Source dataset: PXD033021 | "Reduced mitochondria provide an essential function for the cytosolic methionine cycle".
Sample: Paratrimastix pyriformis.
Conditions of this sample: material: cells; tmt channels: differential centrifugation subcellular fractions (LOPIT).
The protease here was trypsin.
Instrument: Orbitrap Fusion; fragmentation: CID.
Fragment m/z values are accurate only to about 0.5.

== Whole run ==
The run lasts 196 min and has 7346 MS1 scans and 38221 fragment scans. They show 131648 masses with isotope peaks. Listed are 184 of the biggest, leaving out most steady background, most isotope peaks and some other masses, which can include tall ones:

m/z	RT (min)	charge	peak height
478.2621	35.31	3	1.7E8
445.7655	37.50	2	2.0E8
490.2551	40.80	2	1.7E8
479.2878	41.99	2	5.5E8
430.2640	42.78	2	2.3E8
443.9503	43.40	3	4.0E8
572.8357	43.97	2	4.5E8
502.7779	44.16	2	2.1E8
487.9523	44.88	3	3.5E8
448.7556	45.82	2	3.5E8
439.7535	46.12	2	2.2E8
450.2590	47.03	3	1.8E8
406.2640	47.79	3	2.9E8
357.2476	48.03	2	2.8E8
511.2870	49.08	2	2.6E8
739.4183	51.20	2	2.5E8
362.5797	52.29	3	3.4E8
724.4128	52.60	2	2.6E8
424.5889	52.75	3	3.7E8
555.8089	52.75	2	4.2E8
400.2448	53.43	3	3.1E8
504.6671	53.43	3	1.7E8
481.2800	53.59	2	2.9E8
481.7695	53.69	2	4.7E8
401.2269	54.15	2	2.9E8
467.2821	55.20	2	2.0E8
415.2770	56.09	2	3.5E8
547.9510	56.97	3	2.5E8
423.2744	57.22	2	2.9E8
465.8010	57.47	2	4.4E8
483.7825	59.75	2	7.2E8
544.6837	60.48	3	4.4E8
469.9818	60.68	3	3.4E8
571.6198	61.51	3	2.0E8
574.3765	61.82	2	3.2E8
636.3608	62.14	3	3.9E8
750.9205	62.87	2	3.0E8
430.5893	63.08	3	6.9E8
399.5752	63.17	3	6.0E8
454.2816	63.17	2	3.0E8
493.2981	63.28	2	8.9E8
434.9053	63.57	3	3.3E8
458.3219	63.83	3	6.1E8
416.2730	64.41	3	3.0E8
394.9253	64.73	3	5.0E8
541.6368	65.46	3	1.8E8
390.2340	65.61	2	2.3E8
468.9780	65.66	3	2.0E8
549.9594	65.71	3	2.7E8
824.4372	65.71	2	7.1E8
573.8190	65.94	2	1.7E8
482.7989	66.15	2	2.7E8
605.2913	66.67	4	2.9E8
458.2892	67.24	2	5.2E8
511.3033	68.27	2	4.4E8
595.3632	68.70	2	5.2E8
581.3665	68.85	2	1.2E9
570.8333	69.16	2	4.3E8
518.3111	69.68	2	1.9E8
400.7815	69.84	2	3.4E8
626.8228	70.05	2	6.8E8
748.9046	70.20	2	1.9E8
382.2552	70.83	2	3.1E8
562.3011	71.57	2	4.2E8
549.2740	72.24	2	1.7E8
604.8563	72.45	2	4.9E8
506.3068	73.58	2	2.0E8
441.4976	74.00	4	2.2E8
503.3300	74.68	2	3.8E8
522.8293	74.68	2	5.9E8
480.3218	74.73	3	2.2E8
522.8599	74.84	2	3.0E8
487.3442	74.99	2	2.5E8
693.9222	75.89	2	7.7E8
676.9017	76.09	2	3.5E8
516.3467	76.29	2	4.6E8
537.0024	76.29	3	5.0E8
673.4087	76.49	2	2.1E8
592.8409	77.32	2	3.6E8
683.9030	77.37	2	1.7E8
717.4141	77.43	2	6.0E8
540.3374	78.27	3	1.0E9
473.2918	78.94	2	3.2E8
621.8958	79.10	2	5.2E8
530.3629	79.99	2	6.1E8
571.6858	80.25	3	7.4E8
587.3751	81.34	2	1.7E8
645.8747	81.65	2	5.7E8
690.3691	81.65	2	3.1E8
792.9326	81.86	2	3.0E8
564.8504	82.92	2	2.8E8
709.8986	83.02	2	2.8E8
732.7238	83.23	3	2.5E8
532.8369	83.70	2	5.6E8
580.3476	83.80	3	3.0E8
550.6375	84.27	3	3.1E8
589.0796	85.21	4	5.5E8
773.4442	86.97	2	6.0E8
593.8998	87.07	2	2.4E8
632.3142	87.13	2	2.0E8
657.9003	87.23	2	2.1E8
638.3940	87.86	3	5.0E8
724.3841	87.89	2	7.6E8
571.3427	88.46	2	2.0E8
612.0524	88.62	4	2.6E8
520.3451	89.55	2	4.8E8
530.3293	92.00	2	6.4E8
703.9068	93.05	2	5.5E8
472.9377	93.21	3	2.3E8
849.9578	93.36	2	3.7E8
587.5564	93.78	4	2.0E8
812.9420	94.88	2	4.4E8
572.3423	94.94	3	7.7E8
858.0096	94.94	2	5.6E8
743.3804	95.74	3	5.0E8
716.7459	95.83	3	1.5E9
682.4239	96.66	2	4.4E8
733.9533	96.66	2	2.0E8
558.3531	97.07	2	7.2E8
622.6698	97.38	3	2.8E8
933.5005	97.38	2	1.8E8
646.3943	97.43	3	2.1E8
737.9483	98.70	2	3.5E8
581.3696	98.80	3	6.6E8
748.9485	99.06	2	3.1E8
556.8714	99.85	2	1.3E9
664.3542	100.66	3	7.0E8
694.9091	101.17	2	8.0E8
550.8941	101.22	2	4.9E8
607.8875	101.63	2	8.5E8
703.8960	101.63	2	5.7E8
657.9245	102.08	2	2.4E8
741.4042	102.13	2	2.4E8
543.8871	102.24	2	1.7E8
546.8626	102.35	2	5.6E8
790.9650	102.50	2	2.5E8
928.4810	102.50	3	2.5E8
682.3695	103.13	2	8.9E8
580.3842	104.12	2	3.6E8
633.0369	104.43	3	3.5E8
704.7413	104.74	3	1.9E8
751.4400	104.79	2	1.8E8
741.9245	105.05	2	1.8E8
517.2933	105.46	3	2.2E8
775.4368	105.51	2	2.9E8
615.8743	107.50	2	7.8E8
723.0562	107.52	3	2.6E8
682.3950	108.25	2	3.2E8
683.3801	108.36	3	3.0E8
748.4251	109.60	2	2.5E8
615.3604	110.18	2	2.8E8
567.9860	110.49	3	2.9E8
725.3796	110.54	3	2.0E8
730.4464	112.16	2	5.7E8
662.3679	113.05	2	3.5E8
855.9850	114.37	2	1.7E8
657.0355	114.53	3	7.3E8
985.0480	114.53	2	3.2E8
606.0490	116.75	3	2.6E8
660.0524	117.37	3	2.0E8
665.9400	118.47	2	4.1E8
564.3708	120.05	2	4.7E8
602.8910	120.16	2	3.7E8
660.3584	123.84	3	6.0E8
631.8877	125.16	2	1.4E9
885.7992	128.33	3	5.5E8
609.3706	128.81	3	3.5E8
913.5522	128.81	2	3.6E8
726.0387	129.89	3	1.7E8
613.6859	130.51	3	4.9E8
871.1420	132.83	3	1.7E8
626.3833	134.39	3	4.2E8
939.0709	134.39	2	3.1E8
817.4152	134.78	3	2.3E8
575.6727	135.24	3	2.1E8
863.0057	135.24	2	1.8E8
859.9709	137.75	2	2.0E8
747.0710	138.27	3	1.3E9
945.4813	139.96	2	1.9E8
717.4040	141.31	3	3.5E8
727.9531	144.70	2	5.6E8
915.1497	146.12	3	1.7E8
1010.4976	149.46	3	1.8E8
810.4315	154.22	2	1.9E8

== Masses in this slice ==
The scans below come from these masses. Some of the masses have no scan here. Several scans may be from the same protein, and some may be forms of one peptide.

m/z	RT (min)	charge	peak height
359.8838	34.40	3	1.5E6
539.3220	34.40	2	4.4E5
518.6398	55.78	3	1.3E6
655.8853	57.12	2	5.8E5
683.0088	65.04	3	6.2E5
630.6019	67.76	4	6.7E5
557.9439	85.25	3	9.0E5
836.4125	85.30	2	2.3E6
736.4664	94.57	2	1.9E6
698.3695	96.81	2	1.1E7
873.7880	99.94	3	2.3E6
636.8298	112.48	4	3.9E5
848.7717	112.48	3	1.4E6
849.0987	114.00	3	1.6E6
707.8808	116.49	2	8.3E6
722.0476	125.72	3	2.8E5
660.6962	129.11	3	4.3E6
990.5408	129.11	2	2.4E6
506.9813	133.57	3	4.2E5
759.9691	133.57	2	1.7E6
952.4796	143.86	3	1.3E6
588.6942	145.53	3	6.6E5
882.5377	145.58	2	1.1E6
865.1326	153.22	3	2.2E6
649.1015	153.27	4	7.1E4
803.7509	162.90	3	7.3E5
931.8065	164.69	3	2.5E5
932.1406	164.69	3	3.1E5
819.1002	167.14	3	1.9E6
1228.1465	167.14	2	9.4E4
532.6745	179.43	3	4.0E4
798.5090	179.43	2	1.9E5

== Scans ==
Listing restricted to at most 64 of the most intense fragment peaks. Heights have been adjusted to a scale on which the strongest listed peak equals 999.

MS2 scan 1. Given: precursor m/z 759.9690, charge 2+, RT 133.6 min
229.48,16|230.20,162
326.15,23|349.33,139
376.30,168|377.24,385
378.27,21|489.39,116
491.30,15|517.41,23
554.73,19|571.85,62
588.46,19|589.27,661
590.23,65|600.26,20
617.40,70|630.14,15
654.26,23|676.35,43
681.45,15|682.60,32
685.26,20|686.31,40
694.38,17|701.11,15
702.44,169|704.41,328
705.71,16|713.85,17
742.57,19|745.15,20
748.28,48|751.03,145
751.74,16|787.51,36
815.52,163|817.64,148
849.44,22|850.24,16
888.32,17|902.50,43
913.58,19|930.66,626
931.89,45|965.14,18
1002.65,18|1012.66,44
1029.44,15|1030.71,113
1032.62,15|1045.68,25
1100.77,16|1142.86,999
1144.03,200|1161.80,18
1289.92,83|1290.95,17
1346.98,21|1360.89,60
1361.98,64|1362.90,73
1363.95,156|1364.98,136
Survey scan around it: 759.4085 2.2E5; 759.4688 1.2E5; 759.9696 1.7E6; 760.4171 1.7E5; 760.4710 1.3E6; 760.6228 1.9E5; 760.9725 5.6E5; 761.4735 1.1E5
Peak labels:
y1+ +K[TMT6plex]	376.30
y2+ +I	489.39
y3+ +Q	617.40
y4+ +S	704.41
y5+ +I	817.64
y6+ +L	930.66
y7+ +D	1045.68
y8+ +P	1142.86
y8++	571.85
b1+ +[TMT6plex]-F	377.24
b3+ +PD	589.27
b4+ +L	702.44
b5+ +I	815.52
b6+ +S	902.50
b7+ +Q	1030.71
y4-H2O+	686.31
b7-H2O+	1012.66
a1+	349.33
a5+	787.51
parent-H2O++	751.03
b1+ isotope	378.27
b3+ isotope	590.23
y8+ isotope	1144.03
Proposed peptides:
1. [TMT6plex]-FPDLISQIK[TMT6plex] [firm, 99%]
From: ABC transporter F family member 3 (PAPYR_3759, A0ABQ8UMK5)

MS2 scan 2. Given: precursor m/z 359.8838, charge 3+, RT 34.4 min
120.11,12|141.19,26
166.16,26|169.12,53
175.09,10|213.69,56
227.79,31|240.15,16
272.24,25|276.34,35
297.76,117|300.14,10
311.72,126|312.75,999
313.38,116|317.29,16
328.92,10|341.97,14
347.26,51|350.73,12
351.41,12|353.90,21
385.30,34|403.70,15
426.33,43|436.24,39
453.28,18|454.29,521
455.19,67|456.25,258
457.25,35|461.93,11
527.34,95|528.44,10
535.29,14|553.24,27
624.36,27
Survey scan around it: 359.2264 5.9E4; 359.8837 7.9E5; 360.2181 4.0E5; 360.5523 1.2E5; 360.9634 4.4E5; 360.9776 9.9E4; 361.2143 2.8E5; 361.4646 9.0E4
Peak labels:
y2+ +PR	272.24
y3+ +L	385.30
y4+ +A	456.25
y5+ +A	527.34
y6+ +P	624.36
y6++	312.75
b2+ +[TMT6plex]-SH	454.29
b2++	227.79
b3++ +P	276.34
b4++ +A	311.72
b5++ +A	347.26
b2-H2O+	436.24
a2+	426.33
b2+ isotope	455.19
y4+ isotope	457.25
y5+ isotope	528.44
Proposed peptides:
1. [TMT6plex]-SHPAALPR [firm, 99%]
From: Nuclear pore complex protein Nup98-Nup96 (PAPYR_6845, A0ABQ8ULG2)

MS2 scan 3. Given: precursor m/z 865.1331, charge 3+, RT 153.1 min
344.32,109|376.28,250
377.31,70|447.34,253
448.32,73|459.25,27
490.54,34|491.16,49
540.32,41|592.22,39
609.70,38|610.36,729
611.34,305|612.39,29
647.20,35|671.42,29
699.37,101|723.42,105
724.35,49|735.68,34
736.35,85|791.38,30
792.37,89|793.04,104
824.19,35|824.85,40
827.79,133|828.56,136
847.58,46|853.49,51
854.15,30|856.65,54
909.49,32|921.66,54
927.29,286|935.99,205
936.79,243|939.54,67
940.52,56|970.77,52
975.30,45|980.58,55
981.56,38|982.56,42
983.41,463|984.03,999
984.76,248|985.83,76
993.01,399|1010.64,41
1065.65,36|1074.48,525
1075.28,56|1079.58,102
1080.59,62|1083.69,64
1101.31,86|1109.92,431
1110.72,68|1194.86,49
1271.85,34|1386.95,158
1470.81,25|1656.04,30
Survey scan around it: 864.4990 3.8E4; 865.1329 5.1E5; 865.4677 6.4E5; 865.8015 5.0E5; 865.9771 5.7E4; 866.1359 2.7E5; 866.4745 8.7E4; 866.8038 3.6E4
Peak labels:
y1+ +K[TMT6plex]	376.28
y2+ +A	447.34
y3+ +Y	610.36
y4+ +I	723.42
y6+ +DT	939.54
y7+ +A	1010.64
b4+	699.37
b6+ +PL	909.49
b7+ +A	980.58
b8+ +V	1079.58
b11+ +DFE	1470.81
b11++	736.35
b12++ +L	792.37
b13++ +A	827.79
b15++ +DT	935.99
b16++ +I	993.01
b17++ +Y	1074.48
b18++ +A	1109.92
b15-H2O++	927.29
b16-H2O++	983.41
y1+ isotope	377.31
y2+ isotope	448.32
y3+ isotope	611.34
y4+ isotope	724.35
b7+ isotope	981.56
b8+ isotope	1080.59
Proposed peptides:
1. [TMT6plex]-ENPEPLAVDFELADTIYAK[TMT6plex] [firm, 99%]
From: Prefoldin subunit 3 (PAPYR_6203, A0ABQ8UH28)

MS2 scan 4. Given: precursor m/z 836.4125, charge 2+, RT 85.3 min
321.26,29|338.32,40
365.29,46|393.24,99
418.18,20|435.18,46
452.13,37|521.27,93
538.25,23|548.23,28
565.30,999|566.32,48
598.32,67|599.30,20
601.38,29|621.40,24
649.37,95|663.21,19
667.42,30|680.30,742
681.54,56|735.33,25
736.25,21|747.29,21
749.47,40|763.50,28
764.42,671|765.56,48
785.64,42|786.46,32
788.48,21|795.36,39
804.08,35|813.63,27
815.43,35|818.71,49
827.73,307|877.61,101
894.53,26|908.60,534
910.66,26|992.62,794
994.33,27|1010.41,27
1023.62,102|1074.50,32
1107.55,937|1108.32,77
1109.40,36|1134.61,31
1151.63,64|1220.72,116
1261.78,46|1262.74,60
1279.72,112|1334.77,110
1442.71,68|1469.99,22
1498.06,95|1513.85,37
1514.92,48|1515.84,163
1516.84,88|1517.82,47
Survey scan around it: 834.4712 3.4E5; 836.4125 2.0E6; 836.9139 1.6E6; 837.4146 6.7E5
Peak labels:
y2+ +YR	338.32
y3+ +N	452.13
y4+ +I	565.30
y5+ +D	680.30
y6+ +D	795.36
y7+ +L	908.60
y8+ +D	1023.62
y9+ +Q	1151.63
y10+ +Q	1279.72
b1+ +[TMT6plex]-Y	393.24
b2+ +Q	521.27
b3+ +Q	649.37
b4+ +D	764.42
b5+ +L	877.61
b6+ +D	992.62
b7+ +D	1107.55
b8+ +I	1220.72
b9+ +N	1334.77
b10+ +Y	1498.06
y2-NH3+	321.26
y5-NH3+	663.21
y9-NH3+	1134.61
y10-H2O+	1261.78
y10-NH3+	1262.74
a1+	365.29
a3+	621.40
parent-H2O++	827.73
y4+ isotope	566.32
b4+ isotope	765.56
Proposed peptides:
1. [TMT6plex]-YQQDLDDINYR [firm, 99%]
From: Uncharacterized protein (PAPYR_10927, A0ABQ8UAN0)

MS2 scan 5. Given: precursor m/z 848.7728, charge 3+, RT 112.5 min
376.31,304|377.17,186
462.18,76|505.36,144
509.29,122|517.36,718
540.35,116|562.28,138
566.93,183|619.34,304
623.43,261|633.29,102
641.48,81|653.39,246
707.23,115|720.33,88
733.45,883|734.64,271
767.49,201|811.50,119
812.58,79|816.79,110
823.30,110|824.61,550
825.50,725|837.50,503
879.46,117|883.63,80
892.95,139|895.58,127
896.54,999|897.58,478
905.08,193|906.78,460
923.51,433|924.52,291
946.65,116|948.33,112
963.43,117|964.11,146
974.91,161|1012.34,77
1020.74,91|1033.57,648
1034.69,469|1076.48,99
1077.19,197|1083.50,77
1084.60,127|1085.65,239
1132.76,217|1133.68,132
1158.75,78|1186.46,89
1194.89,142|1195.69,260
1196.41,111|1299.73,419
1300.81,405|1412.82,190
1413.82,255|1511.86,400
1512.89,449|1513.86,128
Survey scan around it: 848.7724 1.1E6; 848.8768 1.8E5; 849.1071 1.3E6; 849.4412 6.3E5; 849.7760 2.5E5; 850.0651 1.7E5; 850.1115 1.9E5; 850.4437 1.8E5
Peak labels:
y1+ +K[TMT6plex]	376.31
y2+ +E	505.36
y3+ +N	619.34
y4+ +N	733.45
y5+ +Y	896.54
y6+ +H	1033.57
y6++	517.36
y7+ +V	1132.76
y7++	566.93
y8++ +I	623.43
y11++ +C[Carbamidomethyl]TD	811.50
y14++ +NGV	946.65
b2+ +[TMT6plex]-YF	540.35
b3+ +L	653.39
b4+ +N	767.49
b5+ +G	824.61
b6+ +V	923.51
b6++	462.18
b7+ +C[Carbamidomethyl]	1083.50
b9+ +TD	1299.73
b10+ +I	1412.82
b10++	707.23
b11+ +V	1511.86
b13++ +HY	906.78
b14++ +N	963.43
b15++ +N	1020.74
y5-NH3+	879.46
b9-H2O++	641.48
b15-NH3++	1012.34
a6+	895.58
y4+ isotope	734.64
y5+ isotope	897.58
b6+ isotope	924.52
y6+ isotope	1034.69
y7+ isotope	1133.68
b9+ isotope	1300.81
b11+ isotope	1512.89
Proposed peptides:
1. [TMT6plex]-YFLNGVC[Carbamidomethyl]TDIVHYNNEK[TMT6plex] [firm, 99%]
From: ABC transporter F family member 3 (PAPYR_3759, A0ABQ8UMK5)

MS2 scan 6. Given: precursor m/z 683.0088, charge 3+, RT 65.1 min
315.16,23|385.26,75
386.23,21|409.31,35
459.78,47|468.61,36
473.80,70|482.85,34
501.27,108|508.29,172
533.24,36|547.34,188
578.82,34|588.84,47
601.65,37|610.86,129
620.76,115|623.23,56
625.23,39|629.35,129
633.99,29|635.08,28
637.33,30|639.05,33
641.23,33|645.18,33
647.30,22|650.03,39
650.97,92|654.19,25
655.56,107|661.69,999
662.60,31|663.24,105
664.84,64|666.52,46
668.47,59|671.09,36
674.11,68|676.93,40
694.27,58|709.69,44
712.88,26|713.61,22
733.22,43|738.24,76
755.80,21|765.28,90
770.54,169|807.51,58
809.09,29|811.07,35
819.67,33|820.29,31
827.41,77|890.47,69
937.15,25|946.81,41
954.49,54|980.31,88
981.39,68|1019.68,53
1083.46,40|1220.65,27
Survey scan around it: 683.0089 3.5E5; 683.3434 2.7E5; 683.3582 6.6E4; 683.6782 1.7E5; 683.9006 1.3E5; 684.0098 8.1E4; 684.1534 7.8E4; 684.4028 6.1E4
Peak labels:
y3+ +YAR	409.31
y4+ +V	508.29
y5+ +D	623.23
y6+ +A	694.27
y7+ +L	807.51
y8+ +M[Oxidation]	954.49
y9+ +E	1083.46
y10+ +H	1220.65
y10++	610.86
y11++ +T	661.69
b3+ +[TMT6plex]-AAE	501.27
b4+ +Q	629.35
b6+ +PT	827.41
b8++ +HE	547.34
b9++ +M[Oxidation]	620.76
b11++ +LA	712.88
b12++ +D	770.54
y13-NH3++ or y13-H2O++	765.28
Proposed peptides:
1. [TMT6plex]-AAEQPTHEM[Oxidation]LADVYAR [firm, 99%]
From: ABC transporter F family member 3 (PAPYR_3759, A0ABQ8UMK5)

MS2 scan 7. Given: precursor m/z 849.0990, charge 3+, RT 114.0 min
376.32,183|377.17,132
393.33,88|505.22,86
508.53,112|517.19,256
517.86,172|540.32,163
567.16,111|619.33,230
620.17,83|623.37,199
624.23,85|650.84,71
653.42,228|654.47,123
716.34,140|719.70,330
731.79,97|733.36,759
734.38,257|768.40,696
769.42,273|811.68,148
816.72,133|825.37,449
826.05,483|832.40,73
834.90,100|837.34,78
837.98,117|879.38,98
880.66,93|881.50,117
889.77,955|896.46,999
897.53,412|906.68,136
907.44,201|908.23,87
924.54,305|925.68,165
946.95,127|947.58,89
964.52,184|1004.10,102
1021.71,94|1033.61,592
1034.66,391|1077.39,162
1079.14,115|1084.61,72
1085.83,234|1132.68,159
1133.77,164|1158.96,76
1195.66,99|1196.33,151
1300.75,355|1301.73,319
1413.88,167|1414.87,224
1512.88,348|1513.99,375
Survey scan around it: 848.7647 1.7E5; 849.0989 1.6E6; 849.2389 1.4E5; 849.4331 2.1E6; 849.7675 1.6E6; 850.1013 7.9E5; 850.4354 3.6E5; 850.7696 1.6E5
Relative to scan 5, the neutral mass is about 0.98 Da heavier. Recurring here: that scan's y3+, y4+, y5+, y6+, y7+, y8++, y11++ and y14++.
Peak labels:
y1+ +K[TMT6plex]	376.32
y2+ +E	505.22
y3+ +N	619.33
y4+ +N	733.36
y5+ +Y	896.46
y6+ +H	1033.61
y7+ +V	1132.68
y8++ +I	623.37
y10++ +TD	731.79
y11++ +C[Carbamidomethyl]	811.68
y13++ +GV	889.77
y14++ +N[Deamidated]	946.95
y16++ +FL	1077.39
b1+ +[TMT6plex]-Y	393.33
b2+ +F	540.32
b3+ +L	653.42
b4+ +N[Deamidated]	768.40
b6+ +GV	924.54
b7+ +C[Carbamidomethyl]	1084.61
b9+ +TD	1300.75
b9++	650.84
b11+ +IV	1512.88
b16++	1085.83
b5+ or b12++	825.37
b6-NH3+ or b13++	907.44
y3+ isotope	620.17
b3+ isotope	654.47
y4+ isotope	734.38
b4+ isotope	769.42
y5+ isotope	897.53
b6+ isotope	925.68
y6+ isotope	1034.66
b9+ isotope	1301.73
b11+ isotope	1513.99
Proposed peptides:
1. [TMT6plex]-YFLN[Deamidated]GVC[Carbamidomethyl]TDIVHYNNEK[TMT6plex] [firm, 98%]
From: ABC transporter F family member 3 (PAPYR_3759, A0ABQ8UMK5)

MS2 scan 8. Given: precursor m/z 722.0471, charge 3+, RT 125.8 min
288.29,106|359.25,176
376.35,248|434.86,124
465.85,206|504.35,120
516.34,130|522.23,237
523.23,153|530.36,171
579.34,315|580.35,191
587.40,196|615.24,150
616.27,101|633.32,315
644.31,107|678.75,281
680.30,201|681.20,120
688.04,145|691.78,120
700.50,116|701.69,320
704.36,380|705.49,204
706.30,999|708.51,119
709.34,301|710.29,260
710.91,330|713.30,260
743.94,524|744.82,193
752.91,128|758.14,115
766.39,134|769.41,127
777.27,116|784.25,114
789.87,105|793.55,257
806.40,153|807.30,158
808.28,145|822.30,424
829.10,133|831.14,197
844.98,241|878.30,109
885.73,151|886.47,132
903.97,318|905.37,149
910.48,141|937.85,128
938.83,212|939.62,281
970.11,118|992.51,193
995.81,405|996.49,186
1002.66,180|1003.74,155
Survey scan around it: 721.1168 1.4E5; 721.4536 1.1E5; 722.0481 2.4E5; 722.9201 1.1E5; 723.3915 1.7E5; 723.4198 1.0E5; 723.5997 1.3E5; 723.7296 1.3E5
Peak labels:
y2+ +IR	288.29
y3+ +A	359.25
y4+ +Y	522.23
y5+ +G	579.34
y7+ +EV	807.30
y9+ +GQ	992.51
b12++	743.94
b13++ +V	793.55
b14++ +G	822.30
b17++ +YAI	995.81
b10++ or a4+	615.24
Proposed peptides:
1. [TMT6plex]-VANEMGVELGQEVGYAIR [good, 90%]
From: Pre-mRNA-splicing factor ATP-dependent RNA helicase PRP16 (PAPYR_1186, A0ABQ8USB4)

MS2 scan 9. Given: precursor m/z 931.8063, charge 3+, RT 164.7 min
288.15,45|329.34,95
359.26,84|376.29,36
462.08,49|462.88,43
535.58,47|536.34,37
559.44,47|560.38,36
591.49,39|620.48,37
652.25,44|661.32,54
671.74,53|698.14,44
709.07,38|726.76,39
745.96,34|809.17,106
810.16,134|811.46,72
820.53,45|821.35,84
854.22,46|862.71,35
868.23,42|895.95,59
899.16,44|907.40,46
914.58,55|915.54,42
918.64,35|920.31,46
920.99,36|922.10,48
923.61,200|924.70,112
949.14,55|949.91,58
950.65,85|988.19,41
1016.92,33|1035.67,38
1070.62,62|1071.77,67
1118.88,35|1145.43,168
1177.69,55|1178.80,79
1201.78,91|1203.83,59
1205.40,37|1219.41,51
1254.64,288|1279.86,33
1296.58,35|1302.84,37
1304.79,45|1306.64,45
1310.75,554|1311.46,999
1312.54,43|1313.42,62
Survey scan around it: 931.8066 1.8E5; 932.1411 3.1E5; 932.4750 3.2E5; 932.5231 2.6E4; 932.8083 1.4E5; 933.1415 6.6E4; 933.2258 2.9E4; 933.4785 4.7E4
Peak labels:
y2+ +IR	288.15
y3+ +A	359.26
y5+ +AE	559.44
y7+ +C[Carbamidomethyl]T	820.53
y10+ +DIE	1177.69
y11+ +E	1306.64
b1+ +[TMT6plex]-V	329.34
b7+	923.61
b8+ +F	1070.62
b9+ +M	1201.78
b10+ +T	1302.84
b13++ +GQE	809.17
b7+ isotope	924.70
Proposed peptides:
1. [TMT6plex]-VPGDVLIFMTGQEDIEC[Carbamidomethyl]TAEAIR [firm, 99%]
From: Pre-mRNA-splicing factor ATP-dependent RNA helicase PRP16 (PAPYR_1186, A0ABQ8USB4)

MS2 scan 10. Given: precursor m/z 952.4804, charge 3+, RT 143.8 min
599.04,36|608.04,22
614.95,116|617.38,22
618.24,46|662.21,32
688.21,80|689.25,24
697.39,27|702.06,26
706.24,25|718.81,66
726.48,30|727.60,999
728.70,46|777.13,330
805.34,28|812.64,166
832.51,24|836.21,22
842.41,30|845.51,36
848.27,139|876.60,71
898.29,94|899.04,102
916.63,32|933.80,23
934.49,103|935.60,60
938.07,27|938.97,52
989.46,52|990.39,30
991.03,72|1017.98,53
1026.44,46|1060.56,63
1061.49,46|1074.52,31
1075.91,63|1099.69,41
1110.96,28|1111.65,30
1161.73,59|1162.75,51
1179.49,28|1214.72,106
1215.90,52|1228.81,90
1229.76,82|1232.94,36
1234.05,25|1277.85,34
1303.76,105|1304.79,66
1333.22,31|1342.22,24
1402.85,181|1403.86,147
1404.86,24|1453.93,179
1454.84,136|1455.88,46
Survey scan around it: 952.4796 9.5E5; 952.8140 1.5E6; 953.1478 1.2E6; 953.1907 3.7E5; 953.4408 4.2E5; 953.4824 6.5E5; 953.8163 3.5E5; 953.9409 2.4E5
Peak labels:
y7+	845.51
y8+ +A	916.63
y11+ +PSQ	1228.81
y11++	614.95
y13+ +PQ	1453.93
y13++	727.60
y14++ +V	777.13
y15++ +A	812.64
y16++ +A	848.27
y21++	1075.91
b9+	876.60
b11+ +LA	1060.56
b12+ +T	1161.73
b14+ +AA	1303.76
b15+ +V	1402.85
b15++	702.06
b6-H2O+	617.38
b13-H2O+	1214.72
b11+ isotope	1061.49
b12+ isotope	1162.75
b13-H2O+ isotope	1215.90
y11+ isotope	1229.76
b14+ isotope	1304.79
b15+ isotope	1403.86
y13+ isotope	1454.84
Proposed peptides:
1. [Acetyl]-MESGSTAVALATAAVPQPSQANIEQSVR [firm, 99%]
From: ABC transporter F family member 3 (PAPYR_3759, A0ABQ8UMK5)

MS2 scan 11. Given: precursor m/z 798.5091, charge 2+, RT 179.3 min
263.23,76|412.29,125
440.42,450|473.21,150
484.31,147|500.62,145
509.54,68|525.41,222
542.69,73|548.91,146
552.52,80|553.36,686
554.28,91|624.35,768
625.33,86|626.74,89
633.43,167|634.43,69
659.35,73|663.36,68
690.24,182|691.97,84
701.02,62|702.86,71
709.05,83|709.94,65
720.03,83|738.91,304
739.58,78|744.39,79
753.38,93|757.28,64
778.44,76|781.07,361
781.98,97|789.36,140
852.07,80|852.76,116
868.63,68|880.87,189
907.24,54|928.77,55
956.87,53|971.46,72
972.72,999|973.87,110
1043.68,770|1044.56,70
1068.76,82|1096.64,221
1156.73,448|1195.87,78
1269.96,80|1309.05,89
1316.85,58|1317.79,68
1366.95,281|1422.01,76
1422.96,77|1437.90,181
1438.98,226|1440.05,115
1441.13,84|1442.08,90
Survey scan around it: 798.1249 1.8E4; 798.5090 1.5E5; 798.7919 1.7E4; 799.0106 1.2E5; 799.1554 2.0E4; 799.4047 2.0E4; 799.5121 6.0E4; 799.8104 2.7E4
Peak labels:
y4+	500.62
y8+	972.72
y9+ +A	1043.68
y10+ +L	1156.73
y11+ +L	1269.96
b2+ +[TMT6plex]-PL	440.42
b3+ +L	553.36
b4+ +A	624.35
b6+ +PF	868.63
b8+ +VE	1096.64
b9+ +V	1195.87
b10+ +L	1309.05
b11+ +L	1422.01
a2+	412.29
a3+	525.41
a8+	1068.76
parent-H2O++	789.36
b3+ isotope	554.28
b4+ isotope	625.33
y8+ isotope	973.87
y9+ isotope	1044.56
b11+ isotope	1422.96
Proposed peptides:
1. [TMT6plex]-PLLAPFVEVLLR [firm, 99%]
From: Nuclear pore complex protein Nup98-Nup96 (PAPYR_6845, A0ABQ8ULG2)

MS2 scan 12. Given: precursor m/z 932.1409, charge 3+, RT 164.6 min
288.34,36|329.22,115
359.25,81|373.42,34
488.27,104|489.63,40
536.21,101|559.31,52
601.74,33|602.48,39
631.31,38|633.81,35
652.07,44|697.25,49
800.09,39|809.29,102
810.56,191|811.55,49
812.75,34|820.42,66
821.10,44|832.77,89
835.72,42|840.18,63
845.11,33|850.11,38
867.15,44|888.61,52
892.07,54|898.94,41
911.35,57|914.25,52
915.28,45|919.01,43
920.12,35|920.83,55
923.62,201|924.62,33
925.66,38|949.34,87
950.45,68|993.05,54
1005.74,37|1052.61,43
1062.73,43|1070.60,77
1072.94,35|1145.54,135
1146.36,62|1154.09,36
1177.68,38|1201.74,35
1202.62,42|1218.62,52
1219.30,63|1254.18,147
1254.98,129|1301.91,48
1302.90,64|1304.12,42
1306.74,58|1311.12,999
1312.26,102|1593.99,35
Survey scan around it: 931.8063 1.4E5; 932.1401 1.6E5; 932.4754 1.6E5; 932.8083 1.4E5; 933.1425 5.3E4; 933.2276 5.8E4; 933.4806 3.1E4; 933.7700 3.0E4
Peak labels:
y2+ +IR	288.34
y3+ +A	359.25
y4+ +E	488.27
y5+ +A	559.31
y7+ +C[Carbamidomethyl]T	820.42
y8+ +E	949.34
y10+ +DI	1177.68
y11+ +E	1306.74
b1+ +[TMT6plex]-V	329.22
b6+	810.56
b7+ +I	923.62
b8+ +F	1070.60
b9+ +M	1201.74
b13++	809.29
b8-H2O+	1052.61
b13-H2O++	800.09
b6+ isotope	811.55
b7+ isotope	924.62
Proposed peptides:
1. [TMT6plex]-VPGDVLIFMTGQEDIEC[Carbamidomethyl]TAEAIR as its M+1 isotope [fair, 65%]
2. [TMT6plex]-VPGDVLIFMTGQ[Deamidated]EDIEC[Carbamidomethyl]TAEAIR [speculative, 35%]
From: Pre-mRNA-splicing factor ATP-dependent RNA helicase PRP16 (PAPYR_1186, A0ABQ8USB4)

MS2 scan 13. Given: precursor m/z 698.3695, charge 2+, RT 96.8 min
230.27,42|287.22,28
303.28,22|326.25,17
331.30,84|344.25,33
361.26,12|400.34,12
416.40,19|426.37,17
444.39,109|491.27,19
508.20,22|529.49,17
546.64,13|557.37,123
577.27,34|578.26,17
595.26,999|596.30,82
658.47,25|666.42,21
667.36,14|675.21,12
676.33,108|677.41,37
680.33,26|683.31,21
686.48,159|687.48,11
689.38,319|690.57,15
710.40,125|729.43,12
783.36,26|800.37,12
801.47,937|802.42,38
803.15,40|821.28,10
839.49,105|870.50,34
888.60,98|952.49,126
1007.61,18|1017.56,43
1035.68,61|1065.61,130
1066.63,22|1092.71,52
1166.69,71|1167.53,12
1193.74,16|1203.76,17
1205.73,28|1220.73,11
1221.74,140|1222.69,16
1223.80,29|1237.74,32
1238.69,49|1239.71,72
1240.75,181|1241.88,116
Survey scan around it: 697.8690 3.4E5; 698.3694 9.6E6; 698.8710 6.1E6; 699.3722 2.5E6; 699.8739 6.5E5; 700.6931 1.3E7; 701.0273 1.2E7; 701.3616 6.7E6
Peak labels:
y3+ +GER	361.26
y4+ +F	508.20
y5+ +S	595.26
y6+ +D	710.40
y7+ +E	839.49
y8+ +L	952.49
y9+ +L	1065.61
b1+ +[TMT6plex]-T	331.30
b2+ +L	444.39
b3+ +L	557.37
b4+ +E	686.48
b5+ +D	801.47
b6+ +S	888.60
b7+ +F	1035.68
b8+ +G	1092.71
b9+ +E	1221.74
y2-NH3+	287.22
y3-NH3+	344.25
y5-H2O+	577.27
b6-H2O+	870.50
b7-H2O+	1017.56
a1+	303.28
a2+	416.40
a3+	529.49
a4+	658.47
parent-H2O++	689.38
y5+ isotope	596.30
b4+ isotope	687.48
b5+ isotope	802.42
y9+ isotope	1066.63
b9+ isotope	1222.69
Proposed peptides:
1. [TMT6plex]-TLLEDSFGER [firm, 99%]
From: ABC transporter F family member 3 (PAPYR_3759, A0ABQ8UMK5)

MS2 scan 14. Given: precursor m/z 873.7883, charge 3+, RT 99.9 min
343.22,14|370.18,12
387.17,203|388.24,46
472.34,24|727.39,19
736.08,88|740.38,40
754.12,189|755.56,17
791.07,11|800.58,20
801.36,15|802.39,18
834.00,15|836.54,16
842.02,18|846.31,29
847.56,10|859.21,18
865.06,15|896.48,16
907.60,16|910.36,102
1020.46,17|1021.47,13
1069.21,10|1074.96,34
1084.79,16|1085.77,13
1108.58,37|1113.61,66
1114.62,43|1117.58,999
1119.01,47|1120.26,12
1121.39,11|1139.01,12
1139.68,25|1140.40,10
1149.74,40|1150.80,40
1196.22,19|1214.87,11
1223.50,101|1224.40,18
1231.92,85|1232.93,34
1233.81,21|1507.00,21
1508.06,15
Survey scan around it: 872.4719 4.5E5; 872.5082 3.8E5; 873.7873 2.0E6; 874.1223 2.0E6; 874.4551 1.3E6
Peak labels:
y3+ +PDR	387.17
y11+	1113.61
y12++ +K[TMT6plex]	736.08
y13++ +E	800.58
y18++	1074.96
b2+ +[TMT6plex]-LE	472.34
b8+	1149.74
b9+ +K[TMT6plex]	1507.00
b11++ +PS	846.31
b13++ +GA	910.36
b17++	1117.58
b19++ +PD	1223.50
b9++ or y19-H2O+++	754.12
y3+ isotope	388.24
y11+ isotope	1114.62
b9+ isotope	1508.06
Proposed peptides:
1. [TMT6plex]-LEGC[Carbamidomethyl]FALEK[TMT6plex]PSGAPTTDPDR [firm, 99%]
From: Nuclear pore complex protein Nup98-Nup96 (PAPYR_6845, A0ABQ8ULG2)

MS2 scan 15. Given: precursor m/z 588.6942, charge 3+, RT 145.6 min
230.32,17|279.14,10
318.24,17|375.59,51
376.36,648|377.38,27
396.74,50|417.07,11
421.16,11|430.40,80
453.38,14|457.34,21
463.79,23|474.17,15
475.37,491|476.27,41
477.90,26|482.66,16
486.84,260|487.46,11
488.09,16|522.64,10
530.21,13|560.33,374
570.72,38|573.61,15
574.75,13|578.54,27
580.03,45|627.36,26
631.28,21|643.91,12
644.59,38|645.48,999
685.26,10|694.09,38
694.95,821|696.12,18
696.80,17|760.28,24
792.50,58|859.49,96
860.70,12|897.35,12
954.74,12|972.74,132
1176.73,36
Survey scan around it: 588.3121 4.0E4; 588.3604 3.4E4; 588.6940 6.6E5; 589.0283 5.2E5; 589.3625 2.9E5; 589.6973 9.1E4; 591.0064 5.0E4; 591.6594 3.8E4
Peak labels:
y1+ +K[TMT6plex]	376.36
y2+ +V	475.37
y4+ +GL	645.48
y5+ +F	792.50
y5++	396.74
b6+	859.49
b7+ +L	972.74
b7++	486.84
b9+ +FG	1176.73
b11++ +LV	694.95
y2-H2O+	457.34
b7-H2O++	477.90
b9-H2O++	580.03
b8++ or y8++	560.33
y1+ isotope	377.38
y2+ isotope	476.27
Proposed peptides:
1. [TMT6plex]-SLNTDVLFGLVK[TMT6plex] [firm, 99%]
From: Pre-mRNA-splicing factor ATP-dependent RNA helicase PRP16 (PAPYR_1186, A0ABQ8USB4)

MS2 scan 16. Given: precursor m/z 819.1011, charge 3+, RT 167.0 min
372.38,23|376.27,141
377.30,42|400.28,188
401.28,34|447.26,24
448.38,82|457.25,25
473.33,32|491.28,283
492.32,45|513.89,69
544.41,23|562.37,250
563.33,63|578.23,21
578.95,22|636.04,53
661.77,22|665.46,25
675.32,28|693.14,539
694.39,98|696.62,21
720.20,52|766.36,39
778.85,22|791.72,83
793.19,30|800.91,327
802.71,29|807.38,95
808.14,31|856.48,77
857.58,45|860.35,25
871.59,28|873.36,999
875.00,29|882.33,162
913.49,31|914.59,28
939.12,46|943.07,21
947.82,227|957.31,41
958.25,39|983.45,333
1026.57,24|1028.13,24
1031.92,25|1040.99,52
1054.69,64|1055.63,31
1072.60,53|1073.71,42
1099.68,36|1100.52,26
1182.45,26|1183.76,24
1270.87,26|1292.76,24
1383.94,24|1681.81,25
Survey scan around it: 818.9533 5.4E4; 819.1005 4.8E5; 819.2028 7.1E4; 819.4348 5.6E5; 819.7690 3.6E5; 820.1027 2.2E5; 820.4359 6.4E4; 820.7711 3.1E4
Peak labels:
y1+ +K[TMT6plex]	376.27
y2+ +D	491.28
y3+ +A	562.37
y5+ +YM	856.48
y7+ +DT	1072.60
b2+ +[TMT6plex]-GI	400.28
b5+ +PPA	665.46
b6+ +T	766.36
b7+ +F	913.49
b8+ +I	1026.57
b10++ +ED	636.04
b13++ +LDT	800.91
b14++ +Y	882.33
b15++ +M	947.82
b16++ +A	983.45
y2-H2O+	473.33
y3-H2O+	544.41
y4-H2O+	675.32
b7-H2O++	448.38
b13-H2O++	791.72
b14-H2O++	873.36
a2+	372.38
y1+ isotope	377.30
b2+ isotope	401.28
y2+ isotope	492.32
y3+ isotope	563.33
y5+ isotope	857.58
y7+ isotope	1073.71
Proposed peptides:
1. [TMT6plex]-GIPPATFIEDLDTYMADK[TMT6plex] [firm, 99%]
From: Prefoldin subunit 3 (PAPYR_6203, A0ABQ8UH28)

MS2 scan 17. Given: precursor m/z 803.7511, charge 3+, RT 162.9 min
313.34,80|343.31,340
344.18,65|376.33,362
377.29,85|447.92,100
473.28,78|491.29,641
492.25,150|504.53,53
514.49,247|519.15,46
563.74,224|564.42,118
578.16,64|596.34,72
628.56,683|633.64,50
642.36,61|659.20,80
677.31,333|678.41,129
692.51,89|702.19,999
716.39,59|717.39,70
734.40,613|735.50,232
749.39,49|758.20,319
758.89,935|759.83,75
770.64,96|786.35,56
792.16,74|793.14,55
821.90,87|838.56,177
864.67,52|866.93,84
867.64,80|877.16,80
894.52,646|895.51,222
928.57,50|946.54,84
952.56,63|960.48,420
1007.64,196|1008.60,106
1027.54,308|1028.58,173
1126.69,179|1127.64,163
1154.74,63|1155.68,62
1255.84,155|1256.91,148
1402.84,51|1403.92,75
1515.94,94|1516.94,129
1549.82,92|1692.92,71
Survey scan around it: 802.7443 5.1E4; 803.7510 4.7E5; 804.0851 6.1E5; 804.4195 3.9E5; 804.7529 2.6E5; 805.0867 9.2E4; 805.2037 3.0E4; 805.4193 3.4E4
Peak labels:
y1+ +K[TMT6plex]	376.33
y2+ +D	491.29
y3+ +W	677.31
y4+ +G	734.40
y5+ +C[Carbamidomethyl]	894.52
y5++	447.92
y6+ +I	1007.64
y6++	504.53
y7+ +F	1154.74
y8++ +E	642.36
b1+ +[TMT6plex]-I	343.31
b4+ +PGV	596.34
b7+ +C[Carbamidomethyl]DG	928.57
b8+ +V	1027.54
b8++	514.49
b9+ +V	1126.69
b9++	563.74
b10+ +E	1255.84
b10++	628.56
b11+ +F	1402.84
b11++	702.19
b12+ +I	1515.94
b12++	758.89
b13++ +C[Carbamidomethyl]	838.56
b14++ +G	866.93
y2-H2O+	473.28
y4-H2O+	716.39
y4-NH3+	717.39
b12-H2O++	749.39
y1+ isotope	377.29
y2+ isotope	492.25
y3+ isotope	678.41
y4+ isotope	735.50
y5+ isotope	895.51
y6+ isotope	1008.60
b8+ isotope	1028.58
b10+ isotope	1256.91
Proposed peptides:
1. [TMT6plex]-IPGVC[Carbamidomethyl]DGVVEFIC[Carbamidomethyl]GWDK[TMT6plex] [firm, 99%]
From: Carboxylic ester hydrolase (PAPYR_3443, A0ABQ8UQT9)

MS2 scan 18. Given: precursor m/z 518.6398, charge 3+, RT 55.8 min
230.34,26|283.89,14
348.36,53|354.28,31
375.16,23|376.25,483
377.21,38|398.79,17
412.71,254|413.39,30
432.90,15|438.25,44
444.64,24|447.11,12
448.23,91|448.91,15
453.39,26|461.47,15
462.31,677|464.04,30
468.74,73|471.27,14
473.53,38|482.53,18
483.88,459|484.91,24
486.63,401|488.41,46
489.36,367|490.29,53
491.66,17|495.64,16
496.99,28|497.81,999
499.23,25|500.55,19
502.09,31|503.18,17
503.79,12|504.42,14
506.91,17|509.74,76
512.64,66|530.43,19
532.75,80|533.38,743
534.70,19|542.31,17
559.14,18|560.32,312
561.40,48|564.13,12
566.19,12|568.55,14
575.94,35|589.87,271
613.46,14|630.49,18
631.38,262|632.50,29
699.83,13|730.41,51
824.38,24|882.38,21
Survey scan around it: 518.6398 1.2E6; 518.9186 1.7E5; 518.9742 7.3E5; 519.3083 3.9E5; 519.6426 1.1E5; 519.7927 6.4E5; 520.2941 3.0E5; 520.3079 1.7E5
Peak labels:
y1+ +K[TMT6plex]	376.25
y2+ +L	489.36
y3+ +A	560.32
y4+ +A	631.38
y5+ +V	730.41
b2+ +[TMT6plex]-AH	438.25
b5+ +QEE	824.38
b5++	412.71
b6++ +V	462.31
b7++ +A	497.81
b8++ +A	533.38
b9++ +L	589.87
y1+ isotope	377.21
y2+ isotope	490.29
y3+ isotope	561.40
y4+ isotope	632.50
Proposed peptides:
1. [TMT6plex]-AHQEEVAALK[TMT6plex] [firm, 99%]
From: Uncharacterized protein (PAPYR_10927, A0ABQ8UAN0)

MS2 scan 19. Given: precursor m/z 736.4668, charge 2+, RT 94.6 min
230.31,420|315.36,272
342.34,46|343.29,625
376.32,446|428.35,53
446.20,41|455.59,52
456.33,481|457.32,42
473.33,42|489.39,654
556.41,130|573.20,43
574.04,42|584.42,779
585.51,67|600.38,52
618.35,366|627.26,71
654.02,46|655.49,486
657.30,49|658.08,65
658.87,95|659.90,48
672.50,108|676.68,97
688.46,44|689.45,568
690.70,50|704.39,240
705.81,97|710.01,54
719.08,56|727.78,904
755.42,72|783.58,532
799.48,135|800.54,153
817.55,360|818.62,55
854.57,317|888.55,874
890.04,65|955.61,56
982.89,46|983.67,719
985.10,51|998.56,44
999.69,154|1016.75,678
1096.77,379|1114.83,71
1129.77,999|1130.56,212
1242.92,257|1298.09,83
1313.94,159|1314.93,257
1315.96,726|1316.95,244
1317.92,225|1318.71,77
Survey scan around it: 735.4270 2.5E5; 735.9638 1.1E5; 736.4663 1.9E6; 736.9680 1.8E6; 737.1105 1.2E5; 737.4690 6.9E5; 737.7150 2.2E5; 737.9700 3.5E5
Peak labels:
y1+ +K[TMT6plex]	376.32
y2+ +L	489.39
y3+ +E	618.35
y4+ +A	689.45
y5+ +Q	817.55
y6+ +A	888.55
y7+ +Q	1016.75
y8+ +L	1129.77
b1+ +[TMT6plex]-I	343.29
b2+ +L	456.33
b3+ +Q	584.42
b4+ +A	655.49
b5+ +Q	783.58
b6+ +A	854.57
b7+ +E	983.67
b8+ +L	1096.77
y3-H2O+	600.38
y4-NH3+	672.50
y5-H2O+	799.48
y5-NH3+	800.54
y7-H2O+	998.56
y7-NH3+	999.69
a1+	315.36
a2+	428.35
a3+	556.41
a7+	955.61
parent-H2O++	727.78
b2+ isotope	457.32
b3+ isotope	585.51
y5+ isotope	818.62
Proposed peptides:
1. [TMT6plex]-ILQAQAELK[TMT6plex] [firm, 99%]
From: Uncharacterized protein (PAPYR_10927, A0ABQ8UAN0)

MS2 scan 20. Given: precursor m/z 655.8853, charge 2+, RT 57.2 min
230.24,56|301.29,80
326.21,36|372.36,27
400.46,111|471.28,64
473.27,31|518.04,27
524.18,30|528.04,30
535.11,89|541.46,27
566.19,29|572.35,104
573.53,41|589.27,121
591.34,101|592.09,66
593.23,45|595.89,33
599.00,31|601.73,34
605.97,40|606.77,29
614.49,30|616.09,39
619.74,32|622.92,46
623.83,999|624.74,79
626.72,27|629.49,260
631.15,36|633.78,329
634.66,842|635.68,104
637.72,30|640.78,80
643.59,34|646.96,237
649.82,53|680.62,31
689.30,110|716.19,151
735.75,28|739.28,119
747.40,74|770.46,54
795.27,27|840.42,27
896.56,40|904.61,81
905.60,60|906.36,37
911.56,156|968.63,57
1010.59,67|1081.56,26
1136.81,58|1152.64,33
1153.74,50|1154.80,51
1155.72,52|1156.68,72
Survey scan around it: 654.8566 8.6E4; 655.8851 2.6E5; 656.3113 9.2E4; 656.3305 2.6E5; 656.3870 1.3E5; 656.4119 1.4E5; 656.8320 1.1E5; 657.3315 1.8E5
Peak labels:
y5+	541.46
y7+ +PT	739.28
y8+ +T	840.42
y9+ +A	911.56
y10+ +V	1010.59
b1+ +[TMT6plex]-A	301.29
b2+ +V	400.46
b3+ +A	471.28
b4+ +T	572.35
b6+ +PT	770.46
b8+ +PT	968.63
b10+ +PA	1136.81
y3-NH3+	326.21
a2+	372.36
parent-H2O++	646.96
b4+ isotope	573.53
Proposed peptides:
1. [TMT6plex]-AVATPTPTPAR [firm, 99%]
From: Pre-mRNA-splicing factor ATP-dependent RNA helicase PRP16 (PAPYR_1186, A0ABQ8USB4)

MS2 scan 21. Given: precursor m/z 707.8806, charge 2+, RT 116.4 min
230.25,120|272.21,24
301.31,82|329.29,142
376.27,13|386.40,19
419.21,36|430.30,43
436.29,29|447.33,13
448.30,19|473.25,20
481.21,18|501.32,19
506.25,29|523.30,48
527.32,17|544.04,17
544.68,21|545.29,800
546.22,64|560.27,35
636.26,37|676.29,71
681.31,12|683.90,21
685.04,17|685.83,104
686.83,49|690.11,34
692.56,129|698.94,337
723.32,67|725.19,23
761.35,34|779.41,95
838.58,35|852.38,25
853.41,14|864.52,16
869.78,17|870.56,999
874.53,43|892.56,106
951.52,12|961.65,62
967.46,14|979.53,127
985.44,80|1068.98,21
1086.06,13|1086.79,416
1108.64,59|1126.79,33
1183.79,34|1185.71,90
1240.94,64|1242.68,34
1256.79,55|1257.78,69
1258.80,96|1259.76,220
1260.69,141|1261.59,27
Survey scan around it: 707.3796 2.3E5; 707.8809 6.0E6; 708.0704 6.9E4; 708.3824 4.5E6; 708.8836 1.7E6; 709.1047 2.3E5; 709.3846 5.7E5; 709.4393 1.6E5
Peak labels:
y4+	436.29
y5+ +S	523.30
y6+ +L	636.26
y7+ +S	723.32
y8+ +F	870.56
y9+ +D	985.44
y10+ +T	1086.79
b1+ +[TMT6plex]-V	329.29
b2+ +T	430.30
b3+ +D	545.29
b4+ +F	692.56
b5+ +S	779.41
b6+ +L	892.56
b7+ +S	979.53
b8+ +F	1126.79
b9+ +G	1183.79
y3-NH3+	272.21
y4-NH3+	419.21
y5-NH3+	506.25
y8-H2O+	852.38
b5-H2O+	761.35
b6-H2O+	874.53
b7-H2O+	961.65
b8-H2O+	1108.64
a1+	301.31
parent-H2O++	698.94
b3+ isotope	546.22
Proposed peptides:
1. [TMT6plex]-VTDFSLSFGGR [firm, 99%]
From: ABC transporter F family member 3 (PAPYR_3759, A0ABQ8UMK5)

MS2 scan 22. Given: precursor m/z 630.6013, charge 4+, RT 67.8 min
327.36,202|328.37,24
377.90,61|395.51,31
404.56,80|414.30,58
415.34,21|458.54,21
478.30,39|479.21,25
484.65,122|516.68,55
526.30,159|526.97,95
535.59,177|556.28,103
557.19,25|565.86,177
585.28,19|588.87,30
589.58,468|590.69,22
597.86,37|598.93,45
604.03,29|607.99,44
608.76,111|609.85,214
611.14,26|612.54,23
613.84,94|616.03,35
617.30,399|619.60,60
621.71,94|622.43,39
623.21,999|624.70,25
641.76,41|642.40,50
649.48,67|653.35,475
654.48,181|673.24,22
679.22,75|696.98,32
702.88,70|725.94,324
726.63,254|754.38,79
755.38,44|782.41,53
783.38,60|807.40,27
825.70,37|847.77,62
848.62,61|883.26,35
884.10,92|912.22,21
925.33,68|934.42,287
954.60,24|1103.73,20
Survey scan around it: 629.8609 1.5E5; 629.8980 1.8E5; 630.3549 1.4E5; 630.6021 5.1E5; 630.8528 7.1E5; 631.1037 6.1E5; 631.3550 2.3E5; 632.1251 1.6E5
Peak labels:
y4+	414.30
y6+ +AA	556.28
y7+ +P	653.35
y7++	327.36
y8+ +T	754.38
y11++ +PFA	535.59
b3+ +[TMT6plex]-APQ	526.30
b12++	725.94
b14+++ +PF	565.86
b15+++ +A	589.58
b16++ +T	934.42
y9-H2O+	807.40
b16+++ or b4+	623.21
y4+ isotope	415.34
y6+ isotope	557.19
y7+ isotope	654.48
y8+ isotope	755.38
Proposed peptides:
1. [TMT6plex]-APQPHRPPTAPAPFATPAAPAAR [firm, 99%]
From: Nuclear pore complex protein Nup98-Nup96 (PAPYR_6845, A0ABQ8ULG2)

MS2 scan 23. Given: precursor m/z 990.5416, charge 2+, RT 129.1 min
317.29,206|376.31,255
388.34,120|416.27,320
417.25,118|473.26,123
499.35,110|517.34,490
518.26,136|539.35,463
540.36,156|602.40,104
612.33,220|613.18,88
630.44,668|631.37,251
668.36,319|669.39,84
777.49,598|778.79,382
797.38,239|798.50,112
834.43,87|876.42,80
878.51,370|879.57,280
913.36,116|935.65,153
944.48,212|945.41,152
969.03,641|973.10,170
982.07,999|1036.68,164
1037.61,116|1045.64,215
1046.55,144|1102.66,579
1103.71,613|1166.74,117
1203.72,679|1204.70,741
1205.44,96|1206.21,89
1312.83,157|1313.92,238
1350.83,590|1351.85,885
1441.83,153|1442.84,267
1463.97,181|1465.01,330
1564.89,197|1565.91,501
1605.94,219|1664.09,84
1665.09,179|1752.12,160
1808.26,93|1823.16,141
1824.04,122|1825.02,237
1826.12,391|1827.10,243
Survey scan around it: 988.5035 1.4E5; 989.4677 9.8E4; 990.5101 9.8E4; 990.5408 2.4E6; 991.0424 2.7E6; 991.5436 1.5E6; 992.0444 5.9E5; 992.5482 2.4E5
Peak labels:
y1+ +K[TMT6plex]	376.31
y2+ +Y	539.35
y3+ +E	668.36
y4+ +E	797.38
y5+ +F	944.48
y6+ +T	1045.64
y7+ +G	1102.66
y8+ +T	1203.72
y9+ +F	1350.83
y11+ +TL	1564.89
b1+ +[TMT6plex]-S	317.29
b2+ +V	416.27
b3+ +T	517.34
b4+ +L	630.44
b5+ +F	777.49
b6+ +T	878.51
b7+ +G	935.65
b8+ +T	1036.68
b10+ +FE	1312.83
b11+ +E	1441.83
b3-H2O+	499.35
b4-H2O+	612.33
a2+	388.34
a4+ or y8++	602.40
b2+ isotope	417.25
b3+ isotope	518.26
y2+ isotope	540.36
b4-H2O+ isotope	613.18
b4+ isotope	631.37
y3+ isotope	669.39
y4+ isotope	798.50
y5+ isotope	945.41
b8+ isotope	1037.61
y6+ isotope	1046.55
Proposed peptides:
1. [TMT6plex]-SVTLFTGTFEEYK[TMT6plex] [firm, 99%]
From: ABC transporter F family member 3 (PAPYR_3759, A0ABQ8UMK5)

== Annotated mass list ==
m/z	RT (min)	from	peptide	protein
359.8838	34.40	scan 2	[TMT6plex]-SHPAALPR	Nuclear pore complex protein Nup98-Nup96 (A0ABQ8ULG2)
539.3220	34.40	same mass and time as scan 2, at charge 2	[TMT6plex]-SHPAALPR	Nuclear pore complex protein Nup98-Nup96 (A0ABQ8ULG2)
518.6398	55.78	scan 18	[TMT6plex]-AHQEEVAALK[TMT6plex]	Uncharacterized protein (A0ABQ8UAN0)
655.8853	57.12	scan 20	[TMT6plex]-AVATPTPTPAR	Pre-mRNA-splicing factor ATP-dependent RNA helicase PRP16 (A0ABQ8USB4)
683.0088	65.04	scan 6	[TMT6plex]-AAEQPTHEM[Oxidation]LADVYAR	ABC transporter F family member 3 (A0ABQ8UMK5)
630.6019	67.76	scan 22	[TMT6plex]-APQPHRPPTAPAPFATPAAPAAR	Nuclear pore complex protein Nup98-Nup96 (A0ABQ8ULG2)
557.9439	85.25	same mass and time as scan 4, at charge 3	[TMT6plex]-YQQDLDDINYR	Uncharacterized protein (A0ABQ8UAN0)
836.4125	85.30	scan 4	[TMT6plex]-YQQDLDDINYR	Uncharacterized protein (A0ABQ8UAN0)
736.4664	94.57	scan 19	[TMT6plex]-ILQAQAELK[TMT6plex]	Uncharacterized protein (A0ABQ8UAN0)
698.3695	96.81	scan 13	[TMT6plex]-TLLEDSFGER	ABC transporter F family member 3 (A0ABQ8UMK5)
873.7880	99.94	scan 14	[TMT6plex]-LEGC[Carbamidomethyl]FALEK[TMT6plex]PSGAPTTDPDR	Nuclear pore complex protein Nup98-Nup96 (A0ABQ8ULG2)
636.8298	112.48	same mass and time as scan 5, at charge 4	[TMT6plex]-YFLNGVC[Carbamidomethyl]TDIVHYNNEK[TMT6plex]	ABC transporter F family member 3 (A0ABQ8UMK5)
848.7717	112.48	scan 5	[TMT6plex]-YFLNGVC[Carbamidomethyl]TDIVHYNNEK[TMT6plex]	ABC transporter F family member 3 (A0ABQ8UMK5)
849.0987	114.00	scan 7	[TMT6plex]-YFLN[Deamidated]GVC[Carbamidomethyl]TDIVHYNNEK[TMT6plex]	ABC transporter F family member 3 (A0ABQ8UMK5)
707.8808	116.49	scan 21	[TMT6plex]-VTDFSLSFGGR	ABC transporter F family member 3 (A0ABQ8UMK5)
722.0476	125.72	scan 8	[TMT6plex]-VANEMGVELGQEVGYAIR	Pre-mRNA-splicing factor ATP-dependent RNA helicase PRP16 (A0ABQ8USB4)
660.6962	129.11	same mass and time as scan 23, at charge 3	[TMT6plex]-SVTLFTGTFEEYK[TMT6plex]	ABC transporter F family member 3 (A0ABQ8UMK5)
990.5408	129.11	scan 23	[TMT6plex]-SVTLFTGTFEEYK[TMT6plex]	ABC transporter F family member 3 (A0ABQ8UMK5)
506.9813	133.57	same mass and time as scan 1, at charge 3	[TMT6plex]-FPDLISQIK[TMT6plex]	ABC transporter F family member 3 (A0ABQ8UMK5)
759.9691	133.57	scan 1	[TMT6plex]-FPDLISQIK[TMT6plex]	ABC transporter F family member 3 (A0ABQ8UMK5)
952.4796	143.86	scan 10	[Acetyl]-MESGSTAVALATAAVPQPSQANIEQSVR	ABC transporter F family member 3 (A0ABQ8UMK5)
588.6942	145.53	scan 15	[TMT6plex]-SLNTDVLFGLVK[TMT6plex]	Pre-mRNA-splicing factor ATP-dependent RNA helicase PRP16 (A0ABQ8USB4)
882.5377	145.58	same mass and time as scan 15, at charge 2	[TMT6plex]-SLNTDVLFGLVK[TMT6plex]	Pre-mRNA-splicing factor ATP-dependent RNA helicase PRP16 (A0ABQ8USB4)
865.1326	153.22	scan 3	[TMT6plex]-ENPEPLAVDFELADTIYAK[TMT6plex]	Prefoldin subunit 3 (A0ABQ8UH28)
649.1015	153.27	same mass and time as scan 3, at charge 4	[TMT6plex]-ENPEPLAVDFELADTIYAK[TMT6plex]	Prefoldin subunit 3 (A0ABQ8UH28)
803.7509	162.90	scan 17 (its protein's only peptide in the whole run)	[TMT6plex]-IPGVC[Carbamidomethyl]DGVVEFIC[Carbamidomethyl]GWDK[TMT6plex]	Carboxylic ester hydrolase (A0ABQ8UQT9) (rests on one peptide)
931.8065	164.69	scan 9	[TMT6plex]-VPGDVLIFMTGQEDIEC[Carbamidomethyl]TAEAIR	Pre-mRNA-splicing factor ATP-dependent RNA helicase PRP16 (A0ABQ8USB4)
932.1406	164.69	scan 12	[TMT6plex]-VPGDVLIFMTGQEDIEC[Carbamidomethyl]TAEAIR as its M+1 isotope (uncertain)	Pre-mRNA-splicing factor ATP-dependent RNA helicase PRP16 (A0ABQ8USB4)
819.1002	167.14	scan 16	[TMT6plex]-GIPPATFIEDLDTYMADK[TMT6plex]	Prefoldin subunit 3 (A0ABQ8UH28)
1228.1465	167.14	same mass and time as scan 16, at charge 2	[TMT6plex]-GIPPATFIEDLDTYMADK[TMT6plex]	Prefoldin subunit 3 (A0ABQ8UH28)
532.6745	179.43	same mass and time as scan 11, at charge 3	[TMT6plex]-PLLAPFVEVLLR	Nuclear pore complex protein Nup98-Nup96 (A0ABQ8ULG2)
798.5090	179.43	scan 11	[TMT6plex]-PLLAPFVEVLLR	Nuclear pore complex protein Nup98-Nup96 (A0ABQ8ULG2)

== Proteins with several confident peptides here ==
- Scans 1, 5, 6, 7, 10, 13, 21 and 23: 7 peptides of ABC transporter F family member 3 (PAPYR_3759, A0ABQ8UMK5). These scans cover residues 1-38, 202-212, 317-332, 423-439, 520-528 and 732-744 of its 754 residues.
- Scans 2, 11, 14 and 22: 4 peptides of Nuclear pore complex protein Nup98-Nup96 (PAPYR_6845, A0ABQ8ULG2). These scans cover residues 1255-1274, 1876-1887, 1897-1904 and 2206-2228 of its 2661 residues.
- Scans 3 and 16: 2 peptides of Prefoldin subunit 3 (PAPYR_6203, A0ABQ8UH28). These scans cover residues 25-42 and 94-112 of its 206 residues.
- Scans 4, 18 and 19: 3 peptides of Uncharacterized protein (PAPYR_10927, A0ABQ8UAN0). These scans cover residues 324-343 and 384-393 of its 521 residues.
- Scans 8, 9, 12, 15 and 20: 4 peptides of Pre-mRNA-splicing factor ATP-dependent RNA helicase PRP16 (PAPYR_1186, A0ABQ8USB4). These scans cover residues 67-77, 524-541, 585-596 and 697-719 of its 925 residues.